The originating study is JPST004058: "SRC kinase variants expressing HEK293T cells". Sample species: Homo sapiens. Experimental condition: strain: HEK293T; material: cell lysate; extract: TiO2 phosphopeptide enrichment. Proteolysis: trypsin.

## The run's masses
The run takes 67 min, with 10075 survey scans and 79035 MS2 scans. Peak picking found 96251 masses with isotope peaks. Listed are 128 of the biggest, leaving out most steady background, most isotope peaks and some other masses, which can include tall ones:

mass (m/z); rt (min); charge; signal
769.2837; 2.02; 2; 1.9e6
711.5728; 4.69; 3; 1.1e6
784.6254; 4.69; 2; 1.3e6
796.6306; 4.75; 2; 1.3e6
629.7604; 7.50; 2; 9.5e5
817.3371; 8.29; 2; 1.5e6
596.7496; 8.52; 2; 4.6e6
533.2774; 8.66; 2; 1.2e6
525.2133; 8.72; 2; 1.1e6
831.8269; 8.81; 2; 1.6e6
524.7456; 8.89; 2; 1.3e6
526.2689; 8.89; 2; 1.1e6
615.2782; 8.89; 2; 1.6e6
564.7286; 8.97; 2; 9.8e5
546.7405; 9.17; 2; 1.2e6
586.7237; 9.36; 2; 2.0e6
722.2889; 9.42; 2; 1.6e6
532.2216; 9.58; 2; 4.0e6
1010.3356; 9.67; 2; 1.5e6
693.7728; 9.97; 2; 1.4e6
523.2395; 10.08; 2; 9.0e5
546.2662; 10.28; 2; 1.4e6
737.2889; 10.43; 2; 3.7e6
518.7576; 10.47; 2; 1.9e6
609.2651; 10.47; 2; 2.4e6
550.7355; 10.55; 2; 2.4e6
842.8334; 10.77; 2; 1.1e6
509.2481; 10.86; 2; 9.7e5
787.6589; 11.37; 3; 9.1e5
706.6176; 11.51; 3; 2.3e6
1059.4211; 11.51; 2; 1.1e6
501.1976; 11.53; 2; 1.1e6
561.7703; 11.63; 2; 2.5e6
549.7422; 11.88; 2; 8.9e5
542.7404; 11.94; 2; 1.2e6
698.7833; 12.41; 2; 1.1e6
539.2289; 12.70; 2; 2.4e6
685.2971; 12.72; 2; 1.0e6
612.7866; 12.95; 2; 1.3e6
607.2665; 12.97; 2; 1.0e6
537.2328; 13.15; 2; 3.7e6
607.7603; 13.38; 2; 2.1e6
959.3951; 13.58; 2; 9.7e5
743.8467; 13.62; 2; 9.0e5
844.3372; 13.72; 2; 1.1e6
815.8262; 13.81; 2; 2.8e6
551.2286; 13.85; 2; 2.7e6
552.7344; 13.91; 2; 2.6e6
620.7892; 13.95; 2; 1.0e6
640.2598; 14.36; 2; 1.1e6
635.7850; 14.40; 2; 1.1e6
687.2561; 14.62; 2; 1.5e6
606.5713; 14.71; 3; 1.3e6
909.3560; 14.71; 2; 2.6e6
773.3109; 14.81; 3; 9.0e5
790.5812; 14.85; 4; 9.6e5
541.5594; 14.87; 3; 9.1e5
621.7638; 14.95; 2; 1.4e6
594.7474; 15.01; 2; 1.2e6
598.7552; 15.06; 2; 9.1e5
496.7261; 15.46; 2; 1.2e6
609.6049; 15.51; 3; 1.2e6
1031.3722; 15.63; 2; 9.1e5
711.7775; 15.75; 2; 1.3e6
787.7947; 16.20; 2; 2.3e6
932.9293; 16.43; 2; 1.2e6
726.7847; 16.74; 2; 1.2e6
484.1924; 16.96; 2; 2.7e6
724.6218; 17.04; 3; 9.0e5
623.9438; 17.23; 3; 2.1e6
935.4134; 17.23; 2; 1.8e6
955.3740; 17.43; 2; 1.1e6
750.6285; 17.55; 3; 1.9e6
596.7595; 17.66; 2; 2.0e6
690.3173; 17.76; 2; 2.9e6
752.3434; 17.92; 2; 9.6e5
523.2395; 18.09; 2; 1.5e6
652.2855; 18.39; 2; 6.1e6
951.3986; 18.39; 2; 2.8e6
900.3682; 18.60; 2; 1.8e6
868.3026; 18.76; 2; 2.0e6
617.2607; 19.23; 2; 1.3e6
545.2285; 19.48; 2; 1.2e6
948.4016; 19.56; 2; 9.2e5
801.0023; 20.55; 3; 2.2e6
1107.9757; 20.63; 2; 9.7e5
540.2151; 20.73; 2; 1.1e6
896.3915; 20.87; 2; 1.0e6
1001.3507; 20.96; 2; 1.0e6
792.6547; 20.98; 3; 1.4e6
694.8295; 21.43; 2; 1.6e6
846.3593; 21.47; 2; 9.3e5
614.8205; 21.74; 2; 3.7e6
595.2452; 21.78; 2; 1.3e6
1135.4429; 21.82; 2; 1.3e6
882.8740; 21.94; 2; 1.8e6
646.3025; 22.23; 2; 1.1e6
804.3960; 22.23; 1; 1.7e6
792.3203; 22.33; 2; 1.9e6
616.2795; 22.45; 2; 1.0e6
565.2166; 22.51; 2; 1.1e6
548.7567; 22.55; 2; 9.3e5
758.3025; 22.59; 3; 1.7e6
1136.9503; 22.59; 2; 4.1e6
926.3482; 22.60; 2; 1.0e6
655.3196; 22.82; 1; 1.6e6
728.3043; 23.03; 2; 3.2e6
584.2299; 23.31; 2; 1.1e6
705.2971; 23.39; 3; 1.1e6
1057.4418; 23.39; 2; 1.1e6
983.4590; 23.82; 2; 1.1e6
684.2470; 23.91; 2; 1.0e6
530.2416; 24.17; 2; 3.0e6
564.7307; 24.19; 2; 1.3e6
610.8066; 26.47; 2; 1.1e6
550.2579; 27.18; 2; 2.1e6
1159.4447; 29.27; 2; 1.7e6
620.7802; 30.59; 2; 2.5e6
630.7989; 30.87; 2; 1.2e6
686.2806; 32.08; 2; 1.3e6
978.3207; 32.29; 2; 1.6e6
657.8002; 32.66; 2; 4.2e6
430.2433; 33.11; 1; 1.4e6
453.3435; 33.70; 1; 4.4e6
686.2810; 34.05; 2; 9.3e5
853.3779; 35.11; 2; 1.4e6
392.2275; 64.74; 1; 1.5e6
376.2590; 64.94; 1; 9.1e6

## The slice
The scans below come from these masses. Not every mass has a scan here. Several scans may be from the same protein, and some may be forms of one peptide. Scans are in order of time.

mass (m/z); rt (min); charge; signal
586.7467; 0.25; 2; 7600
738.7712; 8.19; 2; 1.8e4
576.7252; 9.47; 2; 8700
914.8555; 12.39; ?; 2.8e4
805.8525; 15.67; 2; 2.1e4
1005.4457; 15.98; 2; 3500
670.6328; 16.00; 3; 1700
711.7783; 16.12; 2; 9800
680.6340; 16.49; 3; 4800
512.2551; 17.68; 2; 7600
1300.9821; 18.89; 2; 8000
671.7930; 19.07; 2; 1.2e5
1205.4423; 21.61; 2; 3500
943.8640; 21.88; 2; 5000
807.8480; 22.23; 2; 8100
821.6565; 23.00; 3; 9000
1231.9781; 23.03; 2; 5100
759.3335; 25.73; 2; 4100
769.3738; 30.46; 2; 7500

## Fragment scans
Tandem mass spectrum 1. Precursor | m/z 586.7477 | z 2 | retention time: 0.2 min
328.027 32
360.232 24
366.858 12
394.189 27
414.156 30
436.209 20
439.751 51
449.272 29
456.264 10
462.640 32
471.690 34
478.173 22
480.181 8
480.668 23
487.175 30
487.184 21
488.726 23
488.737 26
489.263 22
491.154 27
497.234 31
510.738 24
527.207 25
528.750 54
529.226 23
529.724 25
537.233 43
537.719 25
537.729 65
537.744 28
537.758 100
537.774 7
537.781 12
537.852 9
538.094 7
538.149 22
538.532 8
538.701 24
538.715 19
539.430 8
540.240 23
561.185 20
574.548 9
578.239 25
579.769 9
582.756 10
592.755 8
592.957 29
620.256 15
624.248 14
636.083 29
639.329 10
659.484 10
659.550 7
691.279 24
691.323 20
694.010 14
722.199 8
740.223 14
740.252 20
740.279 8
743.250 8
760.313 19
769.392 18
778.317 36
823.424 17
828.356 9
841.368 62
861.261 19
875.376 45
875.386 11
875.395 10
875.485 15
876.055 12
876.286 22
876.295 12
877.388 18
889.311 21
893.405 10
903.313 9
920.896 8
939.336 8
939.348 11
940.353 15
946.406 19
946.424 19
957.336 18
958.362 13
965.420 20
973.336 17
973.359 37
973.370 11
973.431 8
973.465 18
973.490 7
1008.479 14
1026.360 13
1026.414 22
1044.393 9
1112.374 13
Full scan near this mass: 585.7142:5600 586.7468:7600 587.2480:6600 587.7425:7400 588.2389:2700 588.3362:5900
Peak labels: 436.209 y4, 876.295 y8, 973.359 y9, 487.175 y9²⁺, 1044.393 y10, 939.348 b9, 1026.360 b10, 620.256 y6-H3PO4, 691.279 y7-H3PO4, 778.317 y8-H3PO4, 875.376 y9-H3PO4, 478.173 y9-H2O²⁺, 946.406 y10-H3PO4, 841.368 b9-H3PO4, 537.758 precursor-H3PO4²⁺, 578.239 precursor-NH3²⁺
Sequences that fit:
1. KAPSAS[Phospho]DSDSK [70%]
2. KAPS[Phospho]ASDSDSK [15%]
3. KAPSASDS[Phospho]DSK [10%]
Protein: Hepatoma-derived growth factor-related protein 2 (HDGFL2, Q7Z4V5)

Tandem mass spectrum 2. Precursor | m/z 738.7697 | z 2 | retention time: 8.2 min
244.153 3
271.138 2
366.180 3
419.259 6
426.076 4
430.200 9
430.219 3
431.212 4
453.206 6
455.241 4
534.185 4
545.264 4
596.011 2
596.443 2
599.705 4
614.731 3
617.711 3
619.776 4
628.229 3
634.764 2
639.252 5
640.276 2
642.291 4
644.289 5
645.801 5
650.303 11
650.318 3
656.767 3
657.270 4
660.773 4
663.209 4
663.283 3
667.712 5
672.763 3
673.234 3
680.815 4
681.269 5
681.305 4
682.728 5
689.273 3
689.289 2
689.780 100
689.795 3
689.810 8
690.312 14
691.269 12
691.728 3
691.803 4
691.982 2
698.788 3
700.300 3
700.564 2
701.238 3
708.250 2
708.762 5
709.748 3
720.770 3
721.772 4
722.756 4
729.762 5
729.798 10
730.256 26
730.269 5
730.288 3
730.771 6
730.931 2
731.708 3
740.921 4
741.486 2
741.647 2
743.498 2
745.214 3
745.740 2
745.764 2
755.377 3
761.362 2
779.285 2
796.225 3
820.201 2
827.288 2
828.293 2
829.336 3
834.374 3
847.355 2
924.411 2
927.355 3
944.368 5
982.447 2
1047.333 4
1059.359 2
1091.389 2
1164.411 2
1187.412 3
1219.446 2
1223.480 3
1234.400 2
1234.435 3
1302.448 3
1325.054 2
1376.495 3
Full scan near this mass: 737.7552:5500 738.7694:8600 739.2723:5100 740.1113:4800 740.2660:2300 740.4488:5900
Peak labels: 1047.333 y6, 430.200 b4, 673.234 b5, 829.336 b6, 944.368 b7, 1187.412 b8, 689.780 precursor-H3PO4²⁺, 729.762 precursor-H2O²⁺, 730.256 precursor-NH3²⁺, 730.269 precursor-H2O²⁺ iso1, 730.771 precursor-H2O²⁺ iso2
Sequences that fit:
1. SRGEY[Phospho]RDY[Phospho]DR [98%]
Protein: Serrate RNA effector molecule homolog (SRRT, Q9BXP5)

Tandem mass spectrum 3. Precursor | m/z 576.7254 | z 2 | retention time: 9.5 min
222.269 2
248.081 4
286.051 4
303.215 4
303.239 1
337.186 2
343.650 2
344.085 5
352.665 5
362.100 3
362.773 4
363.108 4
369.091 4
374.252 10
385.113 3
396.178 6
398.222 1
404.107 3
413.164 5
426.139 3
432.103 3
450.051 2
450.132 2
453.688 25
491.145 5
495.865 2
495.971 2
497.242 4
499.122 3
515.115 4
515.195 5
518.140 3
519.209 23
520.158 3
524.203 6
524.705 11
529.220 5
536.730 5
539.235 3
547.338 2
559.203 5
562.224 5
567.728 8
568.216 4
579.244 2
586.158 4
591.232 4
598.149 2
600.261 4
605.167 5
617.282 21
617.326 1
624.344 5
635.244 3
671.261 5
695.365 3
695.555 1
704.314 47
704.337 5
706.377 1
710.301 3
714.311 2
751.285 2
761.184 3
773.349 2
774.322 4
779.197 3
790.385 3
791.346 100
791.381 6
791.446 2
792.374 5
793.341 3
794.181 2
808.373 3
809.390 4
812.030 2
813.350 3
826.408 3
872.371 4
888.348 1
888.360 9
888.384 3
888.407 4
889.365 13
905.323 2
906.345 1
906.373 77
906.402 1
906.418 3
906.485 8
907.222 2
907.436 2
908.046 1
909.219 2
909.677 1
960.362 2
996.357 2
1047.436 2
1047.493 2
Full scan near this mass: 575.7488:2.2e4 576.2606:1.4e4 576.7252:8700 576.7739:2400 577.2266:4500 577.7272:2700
Peak labels: 303.215 y2, 374.252 y3, 617.282 y4, 704.314 y5, 791.346 y6, 396.178 y6²⁺, 906.373 y7, 453.688 y7²⁺, 519.209 y8²⁺, 362.100 b3, 779.197 b6, 600.261 y4-NH3, 774.322 y6-NH3, 888.360 y7-H2O, 761.184 b6-H2O, 568.216 precursor-NH3²⁺
Sequences that fit:
1. DMDSSY[Phospho]AKR [99%]
Protein: Ataxin-2 (ATXN2, Q99700)

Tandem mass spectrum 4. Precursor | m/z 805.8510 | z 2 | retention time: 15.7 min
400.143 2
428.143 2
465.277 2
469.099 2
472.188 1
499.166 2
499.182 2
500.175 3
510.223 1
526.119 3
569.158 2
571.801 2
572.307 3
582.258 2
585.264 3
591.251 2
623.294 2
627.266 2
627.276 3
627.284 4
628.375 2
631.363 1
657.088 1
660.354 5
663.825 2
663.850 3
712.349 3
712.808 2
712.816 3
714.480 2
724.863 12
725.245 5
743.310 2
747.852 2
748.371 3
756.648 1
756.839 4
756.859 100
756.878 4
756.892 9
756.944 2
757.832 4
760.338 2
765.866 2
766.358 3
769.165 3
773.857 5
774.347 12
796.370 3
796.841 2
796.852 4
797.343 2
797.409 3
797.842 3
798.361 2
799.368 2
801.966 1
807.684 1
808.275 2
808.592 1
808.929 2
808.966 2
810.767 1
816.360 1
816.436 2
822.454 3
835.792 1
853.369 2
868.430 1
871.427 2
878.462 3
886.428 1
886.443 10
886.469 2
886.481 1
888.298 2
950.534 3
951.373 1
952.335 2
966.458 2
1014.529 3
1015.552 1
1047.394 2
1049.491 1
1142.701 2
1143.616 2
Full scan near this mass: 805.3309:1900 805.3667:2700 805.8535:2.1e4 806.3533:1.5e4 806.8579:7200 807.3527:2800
Peak labels: 660.354 y6, 886.443 y8, 1014.529 y9, 571.801 y11²⁺, 712.816 y13²⁺, 469.099 b4, 526.119 b5, 725.245 b7, 868.430 y8-H2O, 663.825 y13-H3PO4²⁺, 428.143 b5-H3PO4, 499.182 b6-H3PO4, 627.276 b7-H3PO4, 853.369 b9-H3PO4, 1049.491 b11-H3PO4, 756.859 precursor-H3PO4²⁺, 796.841 precursor-H2O²⁺, 797.343 precursor-NH3²⁺, 797.842 precursor-NH3²⁺ iso1
Sequences that fit:
1. ADS[Phospho]DGAKPEPVAM[Oxidation]AR [99%]
Protein: Hepatoma-derived growth factor-related protein 2 (HDGFL2, Q7Z4V5)

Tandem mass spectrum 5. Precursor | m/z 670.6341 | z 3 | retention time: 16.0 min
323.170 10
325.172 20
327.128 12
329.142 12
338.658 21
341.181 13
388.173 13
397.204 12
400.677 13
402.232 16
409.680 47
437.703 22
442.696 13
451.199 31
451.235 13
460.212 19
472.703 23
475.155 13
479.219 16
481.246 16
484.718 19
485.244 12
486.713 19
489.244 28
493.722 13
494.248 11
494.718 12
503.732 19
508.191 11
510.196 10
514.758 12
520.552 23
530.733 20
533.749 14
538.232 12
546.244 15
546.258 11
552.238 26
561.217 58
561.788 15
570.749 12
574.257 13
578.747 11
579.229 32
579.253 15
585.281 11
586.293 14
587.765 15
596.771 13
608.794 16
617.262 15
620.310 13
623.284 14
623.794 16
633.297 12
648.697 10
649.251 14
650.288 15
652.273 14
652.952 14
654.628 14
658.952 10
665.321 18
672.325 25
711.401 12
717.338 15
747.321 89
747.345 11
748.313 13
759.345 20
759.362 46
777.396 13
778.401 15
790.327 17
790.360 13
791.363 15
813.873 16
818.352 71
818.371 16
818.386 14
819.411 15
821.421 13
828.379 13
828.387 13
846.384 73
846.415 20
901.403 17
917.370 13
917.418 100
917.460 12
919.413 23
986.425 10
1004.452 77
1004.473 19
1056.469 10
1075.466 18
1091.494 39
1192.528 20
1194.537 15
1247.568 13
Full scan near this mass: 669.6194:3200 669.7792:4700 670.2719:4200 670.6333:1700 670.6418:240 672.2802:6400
Peak labels: 397.204 y3, 585.281 y5, 672.325 y6, 759.345 y7, 846.384 y8, 917.418 y9, 1004.452 y10, 1091.494 y11, 546.244 y11²⁺, 1192.528 y12, 596.771 y12²⁺, 508.191 b4, 579.229 b5, 747.321 b7, 818.352 b8, 409.680 b8²⁺, 919.413 b9, 460.212 b9²⁺, 828.379 y8-H2O, 986.425 y10-H2O, 493.722 y10-H2O²⁺, 587.765 y12-H2O²⁺, 623.284 y13-H2O²⁺, 481.246 b5-H3PO4, 561.217 b5-H2O, 325.172 b7-H3PO4²⁺, 400.677 b8-H2O²⁺, 821.421 b9-H3PO4, 901.403 b9-H2O, 451.199 b9-H2O²⁺, 494.718 b10-H2O²⁺, 1075.466 b11-H2O, 538.232 b11-H2O²⁺, 617.262 b13-H2O²⁺, 790.360 a8, 341.181 internal PAAT
Sequences that fit:
1. RS[Phospho]PSAPAATSSASSSTSSYK [90%]
2. RSPS[Phospho]APAATSSASSSTSSYK [5%]
Protein: Leucine-rich repeat-containing protein 41 (LRRC41, Q15345)

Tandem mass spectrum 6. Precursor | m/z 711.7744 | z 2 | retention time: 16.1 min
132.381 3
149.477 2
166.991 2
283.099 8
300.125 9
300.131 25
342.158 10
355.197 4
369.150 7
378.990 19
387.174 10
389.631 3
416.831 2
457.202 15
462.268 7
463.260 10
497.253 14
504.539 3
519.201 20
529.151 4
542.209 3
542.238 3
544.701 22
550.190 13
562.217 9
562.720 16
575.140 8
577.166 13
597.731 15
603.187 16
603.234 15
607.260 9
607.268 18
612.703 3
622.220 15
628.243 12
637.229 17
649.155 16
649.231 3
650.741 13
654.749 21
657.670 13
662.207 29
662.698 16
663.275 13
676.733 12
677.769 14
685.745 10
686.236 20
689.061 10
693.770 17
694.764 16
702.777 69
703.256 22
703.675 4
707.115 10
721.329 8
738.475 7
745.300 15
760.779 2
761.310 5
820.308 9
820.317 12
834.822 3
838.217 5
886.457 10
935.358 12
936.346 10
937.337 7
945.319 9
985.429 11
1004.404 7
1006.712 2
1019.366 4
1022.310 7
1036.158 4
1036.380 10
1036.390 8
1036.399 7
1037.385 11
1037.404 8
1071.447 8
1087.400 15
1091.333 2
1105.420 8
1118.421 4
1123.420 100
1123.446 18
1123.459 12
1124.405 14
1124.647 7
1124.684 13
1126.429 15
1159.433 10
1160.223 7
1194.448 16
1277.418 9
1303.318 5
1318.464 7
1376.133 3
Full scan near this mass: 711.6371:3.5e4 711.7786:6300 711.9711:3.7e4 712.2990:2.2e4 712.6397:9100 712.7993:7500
Peak labels: 820.317 y6, 1036.390 y8, 1123.420 y9, 562.217 y9²⁺, 1194.448 y10, 597.731 y10²⁺, 654.749 y11²⁺, 300.131 b3, 603.234 b6, 1019.366 y8-NH3, 1105.420 y9-H2O, 283.099 b3-NH3, 369.150 b4-H2O, 702.777 precursor-H2O²⁺, 703.256 precursor-NH3²⁺, 575.140 internal TDY[Phospho]D, 1037.385 y8 iso1
Sequences that fit:
1. NNASTDY[Phospho]DLSDK [90%]
Protein: Large ribosomal subunit protein uL3 (RPL3, P39023)

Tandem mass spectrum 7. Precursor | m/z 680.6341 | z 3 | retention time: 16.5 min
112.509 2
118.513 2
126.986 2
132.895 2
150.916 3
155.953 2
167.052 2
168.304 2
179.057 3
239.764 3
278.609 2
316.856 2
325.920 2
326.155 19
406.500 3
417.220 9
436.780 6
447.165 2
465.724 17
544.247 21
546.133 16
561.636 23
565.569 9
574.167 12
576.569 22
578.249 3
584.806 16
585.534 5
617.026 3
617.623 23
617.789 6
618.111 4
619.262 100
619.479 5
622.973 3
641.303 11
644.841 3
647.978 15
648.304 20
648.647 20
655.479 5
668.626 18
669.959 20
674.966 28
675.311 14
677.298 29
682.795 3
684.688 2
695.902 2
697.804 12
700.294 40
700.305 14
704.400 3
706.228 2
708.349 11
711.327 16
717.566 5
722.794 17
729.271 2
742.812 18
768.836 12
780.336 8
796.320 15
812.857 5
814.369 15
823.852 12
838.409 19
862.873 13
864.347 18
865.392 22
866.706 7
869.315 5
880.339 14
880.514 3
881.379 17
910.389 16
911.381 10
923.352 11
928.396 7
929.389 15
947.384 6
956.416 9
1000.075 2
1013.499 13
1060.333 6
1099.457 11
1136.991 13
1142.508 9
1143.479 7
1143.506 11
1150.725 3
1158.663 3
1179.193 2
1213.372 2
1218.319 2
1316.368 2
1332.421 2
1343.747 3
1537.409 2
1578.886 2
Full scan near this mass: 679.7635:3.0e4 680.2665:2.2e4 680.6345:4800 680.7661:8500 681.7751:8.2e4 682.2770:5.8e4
Peak labels: 700.294 y13²⁺, 768.836 y14²⁺, 862.873 y16²⁺, 928.396 y17²⁺, 417.220 b4, 641.303 b6, 1013.499 b10, 947.384 b18²⁺, 619.262 y11-H2O²⁺, 648.304 b13-H3PO4²⁺, 780.336 b15-H2O²⁺, 823.852 b16-H2O²⁺, 881.379 b17-NH3²⁺, 647.978 precursor-H3PO4³⁺, 674.966 precursor-NH3³⁺
Sequences that fit:
1. ALMTSHGSVEGRS[Phospho]PSSNDK [45%]
2. ALMTSHGSVEGRSPSS[Phospho]NDK [15%]
3. ALMTSHGSVEGRSPS[Phospho]SNDK [15%]
4. ALMTSHGS[Phospho]VEGRSPSSNDK [10%]
Protein: Protein ECT2 (ECT2, Q9H8V3)

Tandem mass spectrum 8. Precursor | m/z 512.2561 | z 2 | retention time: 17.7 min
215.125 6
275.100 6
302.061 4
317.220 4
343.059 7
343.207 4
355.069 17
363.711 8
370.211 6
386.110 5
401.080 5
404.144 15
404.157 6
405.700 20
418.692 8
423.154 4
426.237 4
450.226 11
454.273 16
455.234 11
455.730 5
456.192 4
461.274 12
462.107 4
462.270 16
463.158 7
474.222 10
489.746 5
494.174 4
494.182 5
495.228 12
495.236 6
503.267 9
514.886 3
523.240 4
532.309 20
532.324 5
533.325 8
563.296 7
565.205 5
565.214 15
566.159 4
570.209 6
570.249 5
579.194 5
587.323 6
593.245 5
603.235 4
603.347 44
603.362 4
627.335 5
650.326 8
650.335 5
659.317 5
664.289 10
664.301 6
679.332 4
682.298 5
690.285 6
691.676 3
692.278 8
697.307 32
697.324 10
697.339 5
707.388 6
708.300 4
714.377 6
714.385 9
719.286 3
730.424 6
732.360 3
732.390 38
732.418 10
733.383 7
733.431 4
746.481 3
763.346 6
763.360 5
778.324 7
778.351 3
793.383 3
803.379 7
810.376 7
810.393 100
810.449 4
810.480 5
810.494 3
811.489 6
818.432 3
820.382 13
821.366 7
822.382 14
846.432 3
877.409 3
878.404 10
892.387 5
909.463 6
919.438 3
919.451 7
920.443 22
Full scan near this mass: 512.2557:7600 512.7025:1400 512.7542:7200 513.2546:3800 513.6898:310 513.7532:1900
Peak labels: 317.220 y3, 454.273 y4, 697.307 y5, 810.393 y6, 405.700 y6²⁺, 909.463 y7, 455.234 y7²⁺, 778.324 b6, 877.409 b7, 456.192 internal VIY[Phospho], 494.182 internal IY[Phospho]H, 565.214 internal IY[Phospho]HA, 593.245 internal VIY[Phospho]H
Sequences that fit:
1. NVIY[Phospho]HAVK [99%]
Protein: Lysine-specific demethylase 3A (KDM3A, Q9Y4C1)
Probably co-isolated: EYEAALNSK, 2+, precursor 512.75. Ions: 461.274 y4, 532.309 y5, 603.347 y6, 732.390 y7

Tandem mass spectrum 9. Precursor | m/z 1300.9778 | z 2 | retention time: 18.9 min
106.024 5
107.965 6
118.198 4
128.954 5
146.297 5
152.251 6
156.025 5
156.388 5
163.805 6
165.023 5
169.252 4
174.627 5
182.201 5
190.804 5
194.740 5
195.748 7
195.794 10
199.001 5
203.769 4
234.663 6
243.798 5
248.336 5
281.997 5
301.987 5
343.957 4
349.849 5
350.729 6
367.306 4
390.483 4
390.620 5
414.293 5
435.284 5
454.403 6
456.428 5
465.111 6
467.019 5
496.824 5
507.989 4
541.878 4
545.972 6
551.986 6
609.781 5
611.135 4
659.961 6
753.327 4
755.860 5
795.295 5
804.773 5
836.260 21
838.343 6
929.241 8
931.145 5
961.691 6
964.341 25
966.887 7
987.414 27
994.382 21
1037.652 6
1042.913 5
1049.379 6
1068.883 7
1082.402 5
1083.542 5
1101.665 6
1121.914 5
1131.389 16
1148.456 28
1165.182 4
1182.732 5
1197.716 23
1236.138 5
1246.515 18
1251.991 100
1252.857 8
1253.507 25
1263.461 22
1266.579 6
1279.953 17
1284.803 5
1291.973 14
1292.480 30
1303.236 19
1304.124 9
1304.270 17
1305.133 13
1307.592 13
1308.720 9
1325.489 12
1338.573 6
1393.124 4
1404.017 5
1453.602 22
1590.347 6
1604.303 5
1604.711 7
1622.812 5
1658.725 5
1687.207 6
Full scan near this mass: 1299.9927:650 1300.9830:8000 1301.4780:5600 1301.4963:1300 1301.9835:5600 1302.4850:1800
Peak labels: 836.260 y6, 964.341 y7, 1263.461 y10, 994.382 b9, 795.295 y14-H2O²⁺, 1251.991 precursor-H3PO4²⁺, 1291.973 precursor-H2O²⁺, 1292.480 precursor-NH3²⁺
Sequences that fit:
1. TEDGGEFEEGASENNAKES[Phospho]S[Phospho]PEK [55%]
Protein: 17S U2 SnRNP complex component HTATSF1 (HTATSF1, O43719), if the peptide is right

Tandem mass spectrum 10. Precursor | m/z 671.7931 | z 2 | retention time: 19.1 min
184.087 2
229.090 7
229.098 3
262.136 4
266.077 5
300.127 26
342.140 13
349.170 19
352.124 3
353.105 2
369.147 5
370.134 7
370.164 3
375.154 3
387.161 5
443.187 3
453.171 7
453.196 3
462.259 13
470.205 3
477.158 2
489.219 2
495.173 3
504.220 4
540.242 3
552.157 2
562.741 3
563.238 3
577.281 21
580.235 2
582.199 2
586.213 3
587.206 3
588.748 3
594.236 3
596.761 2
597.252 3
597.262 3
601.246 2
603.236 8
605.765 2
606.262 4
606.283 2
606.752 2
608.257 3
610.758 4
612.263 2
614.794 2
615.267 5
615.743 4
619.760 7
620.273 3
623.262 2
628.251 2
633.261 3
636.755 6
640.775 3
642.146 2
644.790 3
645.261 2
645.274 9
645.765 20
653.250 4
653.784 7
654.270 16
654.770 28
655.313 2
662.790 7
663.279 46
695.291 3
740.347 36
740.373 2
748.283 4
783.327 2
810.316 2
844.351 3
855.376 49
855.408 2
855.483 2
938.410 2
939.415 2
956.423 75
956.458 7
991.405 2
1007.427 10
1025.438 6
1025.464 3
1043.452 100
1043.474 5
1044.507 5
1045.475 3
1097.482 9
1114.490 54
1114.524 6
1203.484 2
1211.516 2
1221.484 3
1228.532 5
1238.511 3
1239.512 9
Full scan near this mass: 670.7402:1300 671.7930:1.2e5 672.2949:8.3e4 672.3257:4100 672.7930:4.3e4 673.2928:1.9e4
Compared with scan 6, the neutral mass is about 79.96 Da lighter. Shared peaks include that scan's b3 and b6. Shifted by that mass: scan 6's y6 to 740.347, y8 to 956.423, y9 to 1043.452, y10 to 1114.490.
Peak labels: 262.136 y2, 349.170 y3, 462.259 y4, 577.281 y5, 740.347 y6, 855.376 y7, 956.423 y8, 1043.452 y9, 1114.490 y10, 1228.532 y11, 229.090 b2, 300.127 b3, 387.161 b4, 603.236 b6, 938.410 y8-H2O, 1025.438 y9-H2O, 1097.482 y10-NH3, 1211.516 y11-NH3, 605.765 y11-H2O²⁺, 606.262 y11-NH3²⁺, 369.147 b4-H2O, 370.134 b4-NH3, 470.205 b5-H2O, 586.213 b6-NH3, 748.283 b7-H2O, 662.790 precursor-H2O²⁺, 663.279 precursor-NH3²⁺, 375.154 internal ASTD, 495.173 internal TDYD, 939.415 y8-H2O iso1
Sequences that fit:
1. NNASTDYDLSDK [99%]
Protein: Large ribosomal subunit protein uL3 (RPL3, P39023)

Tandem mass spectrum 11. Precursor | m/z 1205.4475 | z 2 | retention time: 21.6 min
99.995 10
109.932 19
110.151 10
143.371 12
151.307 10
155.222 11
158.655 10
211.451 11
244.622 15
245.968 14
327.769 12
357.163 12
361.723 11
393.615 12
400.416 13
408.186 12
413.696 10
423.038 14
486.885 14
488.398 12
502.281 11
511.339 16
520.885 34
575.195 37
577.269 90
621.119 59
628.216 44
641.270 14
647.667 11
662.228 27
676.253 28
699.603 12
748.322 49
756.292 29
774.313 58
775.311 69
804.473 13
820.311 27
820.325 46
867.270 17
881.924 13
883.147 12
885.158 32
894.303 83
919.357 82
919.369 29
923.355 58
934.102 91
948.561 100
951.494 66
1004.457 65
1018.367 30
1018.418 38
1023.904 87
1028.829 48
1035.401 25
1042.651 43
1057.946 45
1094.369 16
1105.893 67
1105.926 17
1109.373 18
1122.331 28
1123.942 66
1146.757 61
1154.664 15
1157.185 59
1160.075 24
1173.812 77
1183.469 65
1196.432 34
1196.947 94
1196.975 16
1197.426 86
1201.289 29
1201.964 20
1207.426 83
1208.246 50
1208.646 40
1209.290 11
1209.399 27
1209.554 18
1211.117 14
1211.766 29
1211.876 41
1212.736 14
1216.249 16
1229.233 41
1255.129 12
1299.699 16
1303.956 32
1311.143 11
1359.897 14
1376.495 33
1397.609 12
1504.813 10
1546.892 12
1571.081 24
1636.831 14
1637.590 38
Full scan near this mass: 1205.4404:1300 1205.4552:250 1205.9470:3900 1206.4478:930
Peak labels: 577.269 y6, 820.311 y7, 919.369 y8, 774.313 b7, 1018.367 b9, 1376.495 b12, 756.292 b7-H2O, 1196.432 precursor-H2O²⁺, 1196.947 precursor-NH3²⁺
Sequences that fit:
1. SIDDEDVDENEDDVY[Phospho]GNSSGR [90%]
Protein: Putative protein SNX29P2 (SNX29P2, Q8IUI4) (or a close relative)

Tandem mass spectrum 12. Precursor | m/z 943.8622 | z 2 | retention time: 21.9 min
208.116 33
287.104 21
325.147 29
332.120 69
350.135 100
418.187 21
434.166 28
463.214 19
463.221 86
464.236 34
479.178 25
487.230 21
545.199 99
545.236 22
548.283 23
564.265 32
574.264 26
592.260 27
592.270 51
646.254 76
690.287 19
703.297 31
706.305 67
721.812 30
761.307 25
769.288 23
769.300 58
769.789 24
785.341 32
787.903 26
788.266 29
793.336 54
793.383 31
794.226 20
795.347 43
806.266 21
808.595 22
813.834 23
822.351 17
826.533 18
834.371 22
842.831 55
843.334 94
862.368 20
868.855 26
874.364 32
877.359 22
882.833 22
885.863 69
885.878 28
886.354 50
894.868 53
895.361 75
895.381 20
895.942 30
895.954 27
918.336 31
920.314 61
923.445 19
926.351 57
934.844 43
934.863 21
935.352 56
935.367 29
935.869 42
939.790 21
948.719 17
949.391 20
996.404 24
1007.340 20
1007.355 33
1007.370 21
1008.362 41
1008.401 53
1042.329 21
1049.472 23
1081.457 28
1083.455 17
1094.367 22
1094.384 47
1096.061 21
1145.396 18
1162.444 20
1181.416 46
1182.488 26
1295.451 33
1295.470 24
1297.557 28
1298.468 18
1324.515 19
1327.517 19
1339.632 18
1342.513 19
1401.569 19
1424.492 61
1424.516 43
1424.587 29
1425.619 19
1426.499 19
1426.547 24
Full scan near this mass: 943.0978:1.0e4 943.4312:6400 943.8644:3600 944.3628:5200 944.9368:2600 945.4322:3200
Peak labels: 545.199 y5, 646.254 y6, 806.266 y7, 920.314 y8, 1007.355 y9, 1094.384 y10, 1181.416 y11, 1295.451 y12, 1424.492 y13, 769.300 y14²⁺, 842.831 y15²⁺, 886.354 y16²⁺, 350.135 b3, 463.221 b4, 592.260 b5, 706.305 b6, 793.336 b7, 1081.457 b10, 1342.513 b12, 788.266 y7-H2O, 822.351 y8-H3PO4, 996.404 y10-H3PO4, 1083.455 y11-H3PO4, 332.120 b3-H2O, 862.368 b8-H2O, 949.391 b9-H2O, 1324.515 b12-H2O, 564.265 a5, 894.868 precursor-H3PO4²⁺, 934.863 precursor-H2O²⁺, 935.352 precursor-NH3²⁺, 843.334 y15²⁺ iso1, 935.367 precursor-H2O²⁺ iso1, 935.869 precursor-H2O²⁺ iso2, 1008.362 y9 iso1
Sequences that fit:
1. DSFIENSSSNC[Carbamidomethyl]TSGSS[Phospho]K [65%]
2. DSFIENSSSNC[Carbamidomethyl]TSGS[Phospho]SK [30%]
Protein: Ataxin-2 (ATXN2, Q99700)

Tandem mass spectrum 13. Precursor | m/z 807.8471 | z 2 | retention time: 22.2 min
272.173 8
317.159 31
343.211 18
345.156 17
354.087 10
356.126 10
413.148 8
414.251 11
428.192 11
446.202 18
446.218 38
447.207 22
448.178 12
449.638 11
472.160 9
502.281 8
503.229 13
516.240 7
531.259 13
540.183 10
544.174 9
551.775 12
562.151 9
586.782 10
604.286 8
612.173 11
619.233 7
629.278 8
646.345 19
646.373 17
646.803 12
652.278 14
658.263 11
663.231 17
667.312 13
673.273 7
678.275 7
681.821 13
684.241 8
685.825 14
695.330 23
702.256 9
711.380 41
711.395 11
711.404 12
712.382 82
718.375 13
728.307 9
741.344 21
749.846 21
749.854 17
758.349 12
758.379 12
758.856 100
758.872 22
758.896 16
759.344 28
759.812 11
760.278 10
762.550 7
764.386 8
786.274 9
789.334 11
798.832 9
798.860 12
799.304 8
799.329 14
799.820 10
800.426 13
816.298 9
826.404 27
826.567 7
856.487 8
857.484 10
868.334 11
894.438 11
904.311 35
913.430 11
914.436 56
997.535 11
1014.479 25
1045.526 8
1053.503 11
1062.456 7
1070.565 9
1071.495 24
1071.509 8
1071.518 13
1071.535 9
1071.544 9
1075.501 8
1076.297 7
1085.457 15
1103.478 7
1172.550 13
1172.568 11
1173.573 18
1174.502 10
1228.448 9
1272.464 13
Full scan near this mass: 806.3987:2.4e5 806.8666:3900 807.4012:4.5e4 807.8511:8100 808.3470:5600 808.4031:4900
Peak labels: 343.211 y3, 414.251 y4, 711.380 y7, 826.404 y8, 913.430 y9, 1014.479 y10, 1071.509 y11, 1172.550 y12, 586.782 y12²⁺, 544.174 b5, 702.256 b7, 904.311 b9, 1272.464 b13, 1053.503 y11-H2O, 345.156 b4-H3PO4, 446.202 b5-H3PO4, 503.229 b6-H3PO4, 684.241 b7-H2O, 1103.478 b12-H3PO4, 1174.502 b13-H3PO4, 758.856 precursor-H3PO4²⁺, 798.832 precursor-H2O²⁺, 799.329 precursor-NH3²⁺
Sequences that fit:
1. AGS[Phospho]FTGTSDPEAAPAR [98%]
Protein: Centrosomal protein of 170 kDa protein B (CEP170B, Q9Y4F5)

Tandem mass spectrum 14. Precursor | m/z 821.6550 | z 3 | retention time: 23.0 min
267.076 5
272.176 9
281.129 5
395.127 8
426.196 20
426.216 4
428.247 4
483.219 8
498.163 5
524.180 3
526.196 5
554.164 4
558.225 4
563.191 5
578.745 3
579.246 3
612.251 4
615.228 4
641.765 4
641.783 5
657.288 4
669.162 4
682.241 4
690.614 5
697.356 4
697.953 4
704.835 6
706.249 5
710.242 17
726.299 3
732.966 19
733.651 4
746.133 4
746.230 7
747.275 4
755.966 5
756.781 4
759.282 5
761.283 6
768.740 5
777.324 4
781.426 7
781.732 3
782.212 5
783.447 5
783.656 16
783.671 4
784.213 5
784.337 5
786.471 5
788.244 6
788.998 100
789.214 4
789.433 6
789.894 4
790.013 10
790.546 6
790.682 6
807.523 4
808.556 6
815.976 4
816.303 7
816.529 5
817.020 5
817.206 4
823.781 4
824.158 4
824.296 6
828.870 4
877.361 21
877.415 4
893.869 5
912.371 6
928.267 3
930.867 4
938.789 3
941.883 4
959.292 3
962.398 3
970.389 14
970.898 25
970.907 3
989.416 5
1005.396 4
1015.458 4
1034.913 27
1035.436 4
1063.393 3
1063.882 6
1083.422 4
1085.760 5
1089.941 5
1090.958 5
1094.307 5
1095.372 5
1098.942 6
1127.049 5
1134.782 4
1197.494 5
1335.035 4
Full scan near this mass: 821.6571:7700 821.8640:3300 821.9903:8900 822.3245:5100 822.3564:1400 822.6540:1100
Peak labels: 759.282 y5, 578.745 y9²⁺, 877.361 y15²⁺, 941.883 y16²⁺, 970.389 y17²⁺, 1034.913 y18²⁺, 1098.942 y19²⁺, 732.966 y19³⁺, 267.076 b2, 395.127 b3, 524.180 b4, 710.242 b6, 824.296 b7, 1089.941 y19-H2O²⁺, 426.196 b4-H3PO4, 483.219 b5-H3PO4, 563.191 b5-H2O, 612.251 b6-H3PO4, 726.299 b7-H3PO4, 682.241 a6, 788.998 precursor-H3PO4³⁺, 815.976 precursor-NH3³⁺, 579.246 y9²⁺ iso1, 816.303 precursor-NH3³⁺ iso1, 970.898 y17²⁺ iso1
Sequences that fit:
1. S[Phospho]VQEGENPDDGVRGSPPEDY[Phospho]R [90%]
Protein: RNA-binding protein 34 (RBM34, P42696)

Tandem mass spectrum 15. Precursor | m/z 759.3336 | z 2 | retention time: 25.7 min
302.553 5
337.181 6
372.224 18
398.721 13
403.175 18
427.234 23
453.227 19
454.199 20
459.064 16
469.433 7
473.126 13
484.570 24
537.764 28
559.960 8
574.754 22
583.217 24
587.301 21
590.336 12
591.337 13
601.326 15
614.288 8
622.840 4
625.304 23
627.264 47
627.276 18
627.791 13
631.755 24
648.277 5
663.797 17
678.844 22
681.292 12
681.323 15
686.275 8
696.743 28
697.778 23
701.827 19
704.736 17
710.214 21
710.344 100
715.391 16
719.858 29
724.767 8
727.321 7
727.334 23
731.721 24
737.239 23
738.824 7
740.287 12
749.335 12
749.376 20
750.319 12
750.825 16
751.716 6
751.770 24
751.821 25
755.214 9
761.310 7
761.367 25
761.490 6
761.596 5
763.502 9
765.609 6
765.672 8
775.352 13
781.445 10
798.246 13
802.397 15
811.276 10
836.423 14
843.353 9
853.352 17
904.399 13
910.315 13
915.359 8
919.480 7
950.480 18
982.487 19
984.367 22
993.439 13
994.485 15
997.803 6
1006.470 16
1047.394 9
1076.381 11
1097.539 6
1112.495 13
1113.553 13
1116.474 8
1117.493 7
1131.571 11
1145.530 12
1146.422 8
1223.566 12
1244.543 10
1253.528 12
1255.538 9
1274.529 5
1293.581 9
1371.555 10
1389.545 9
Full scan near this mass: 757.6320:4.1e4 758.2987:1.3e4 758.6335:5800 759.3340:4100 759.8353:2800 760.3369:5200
Peak labels: 372.224 y3, 590.336 y5, 802.397 y7, 1116.474 y9, 1253.528 y10, 627.276 y10²⁺, 1146.422 b9, 1371.555 b11, 686.275 b11²⁺, 910.315 b7-H2O, 710.344 precursor-H3PO4²⁺, 750.319 precursor-H2O²⁺, 750.825 precursor-NH3²⁺
Sequences that fit:
1. TYHAY[Phospho]PDFAPQK [90%]
Protein: Zinc fingers and homeoboxes protein 2 (ZHX2, Q9Y6X8)

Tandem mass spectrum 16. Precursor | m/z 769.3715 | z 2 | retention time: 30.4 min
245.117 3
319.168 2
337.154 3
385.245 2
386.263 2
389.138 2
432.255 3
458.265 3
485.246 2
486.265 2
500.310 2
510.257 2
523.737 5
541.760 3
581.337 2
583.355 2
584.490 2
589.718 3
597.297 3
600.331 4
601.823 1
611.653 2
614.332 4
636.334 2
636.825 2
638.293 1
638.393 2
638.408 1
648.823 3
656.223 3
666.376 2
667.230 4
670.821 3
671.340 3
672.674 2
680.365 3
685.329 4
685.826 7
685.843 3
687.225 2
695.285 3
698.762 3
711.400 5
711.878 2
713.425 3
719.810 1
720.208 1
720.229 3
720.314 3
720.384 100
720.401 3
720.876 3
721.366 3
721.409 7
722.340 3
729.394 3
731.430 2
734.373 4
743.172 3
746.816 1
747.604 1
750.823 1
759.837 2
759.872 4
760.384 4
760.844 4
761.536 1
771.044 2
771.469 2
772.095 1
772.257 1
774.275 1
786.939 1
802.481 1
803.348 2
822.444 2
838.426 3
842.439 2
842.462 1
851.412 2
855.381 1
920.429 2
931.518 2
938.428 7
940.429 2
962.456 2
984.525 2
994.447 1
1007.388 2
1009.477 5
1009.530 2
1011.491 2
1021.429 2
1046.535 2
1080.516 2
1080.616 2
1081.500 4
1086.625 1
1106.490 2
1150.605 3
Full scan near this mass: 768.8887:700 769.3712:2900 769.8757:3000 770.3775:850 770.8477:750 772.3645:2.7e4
Peak labels: 319.168 y3, 432.255 y4, 802.481 y8, 931.518 y9, 1046.535 y10, 601.823 y11²⁺, 685.329 y12²⁺, 1106.490 b10, 636.334 y12-H3PO4²⁺, 638.293 b6-H3PO4, 720.384 precursor-H3PO4²⁺, 760.844 precursor-NH3²⁺
Sequences that fit:
1. APS[Phospho]RDEGSLLLGSR [98%]
Protein: Leucine-rich repeat-containing protein 41 (LRRC41, Q15345)

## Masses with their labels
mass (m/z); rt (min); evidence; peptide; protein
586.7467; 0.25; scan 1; KAPSAS[Phospho]DSDSK (site uncertain); HDGFL2
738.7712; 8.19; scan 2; SRGEY[Phospho]RDY[Phospho]DR; SRRT
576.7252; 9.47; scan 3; DMDSSY[Phospho]AKR; ATXN2
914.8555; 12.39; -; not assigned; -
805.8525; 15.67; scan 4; ADS[Phospho]DGAKPEPVAM[Oxidation]AR; HDGFL2
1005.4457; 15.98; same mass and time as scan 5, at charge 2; RS[Phospho]PSAPAATSSASSSTSSYK (site uncertain); LRRC41
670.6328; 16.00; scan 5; RS[Phospho]PSAPAATSSASSSTSSYK (site uncertain); LRRC41
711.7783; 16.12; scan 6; NNASTDY[Phospho]DLSDK; RPL3
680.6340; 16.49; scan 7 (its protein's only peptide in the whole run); ALMTSHGSVEGRS[Phospho]PSSNDK (site uncertain); ECT2 (rests on one peptide)
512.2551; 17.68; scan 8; NVIY[Phospho]HAVK; KDM3A
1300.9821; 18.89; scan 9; TEDGGEFEEGASENNAKES[Phospho]S[Phospho]PEK (uncertain); HTATSF1, if the peptide is right
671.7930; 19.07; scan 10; NNASTDYDLSDK; RPL3
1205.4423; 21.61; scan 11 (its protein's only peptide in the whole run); SIDDEDVDENEDDVY[Phospho]GNSSGR; SNX29P2 (or a close relative) (rests on one peptide)
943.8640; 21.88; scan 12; DSFIENSSSNC[Carbamidomethyl]TSGSS[Phospho]K (site uncertain); ATXN2
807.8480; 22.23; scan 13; AGS[Phospho]FTGTSDPEAAPAR; CEP170B
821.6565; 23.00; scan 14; S[Phospho]VQEGENPDDGVRGSPPEDY[Phospho]R; RBM34
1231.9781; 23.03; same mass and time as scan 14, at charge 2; S[Phospho]VQEGENPDDGVRGSPPEDY[Phospho]R; RBM34
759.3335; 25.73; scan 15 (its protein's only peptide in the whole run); TYHAY[Phospho]PDFAPQK; ZHX2 (rests on one peptide)
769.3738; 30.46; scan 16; APS[Phospho]RDEGSLLLGSR; LRRC41

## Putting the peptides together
- Scans 1 and 4: 2 peptides of Hepatoma-derived growth factor-related protein 2 (HDGFL2, Q7Z4V5). These scans cover residues 227-252 of its 671 residues.
- Scans 3 and 12: 2 peptides of Ataxin-2 (ATXN2, Q99700). These scans cover residues 342-350 and 842-858 of its 1313 residues.
- Scans 5 and 16: 2 peptides of Leucine-rich repeat-containing protein 41 (LRRC41, Q15345). These scans cover residues 274-287 and 356-375 of its 812 residues.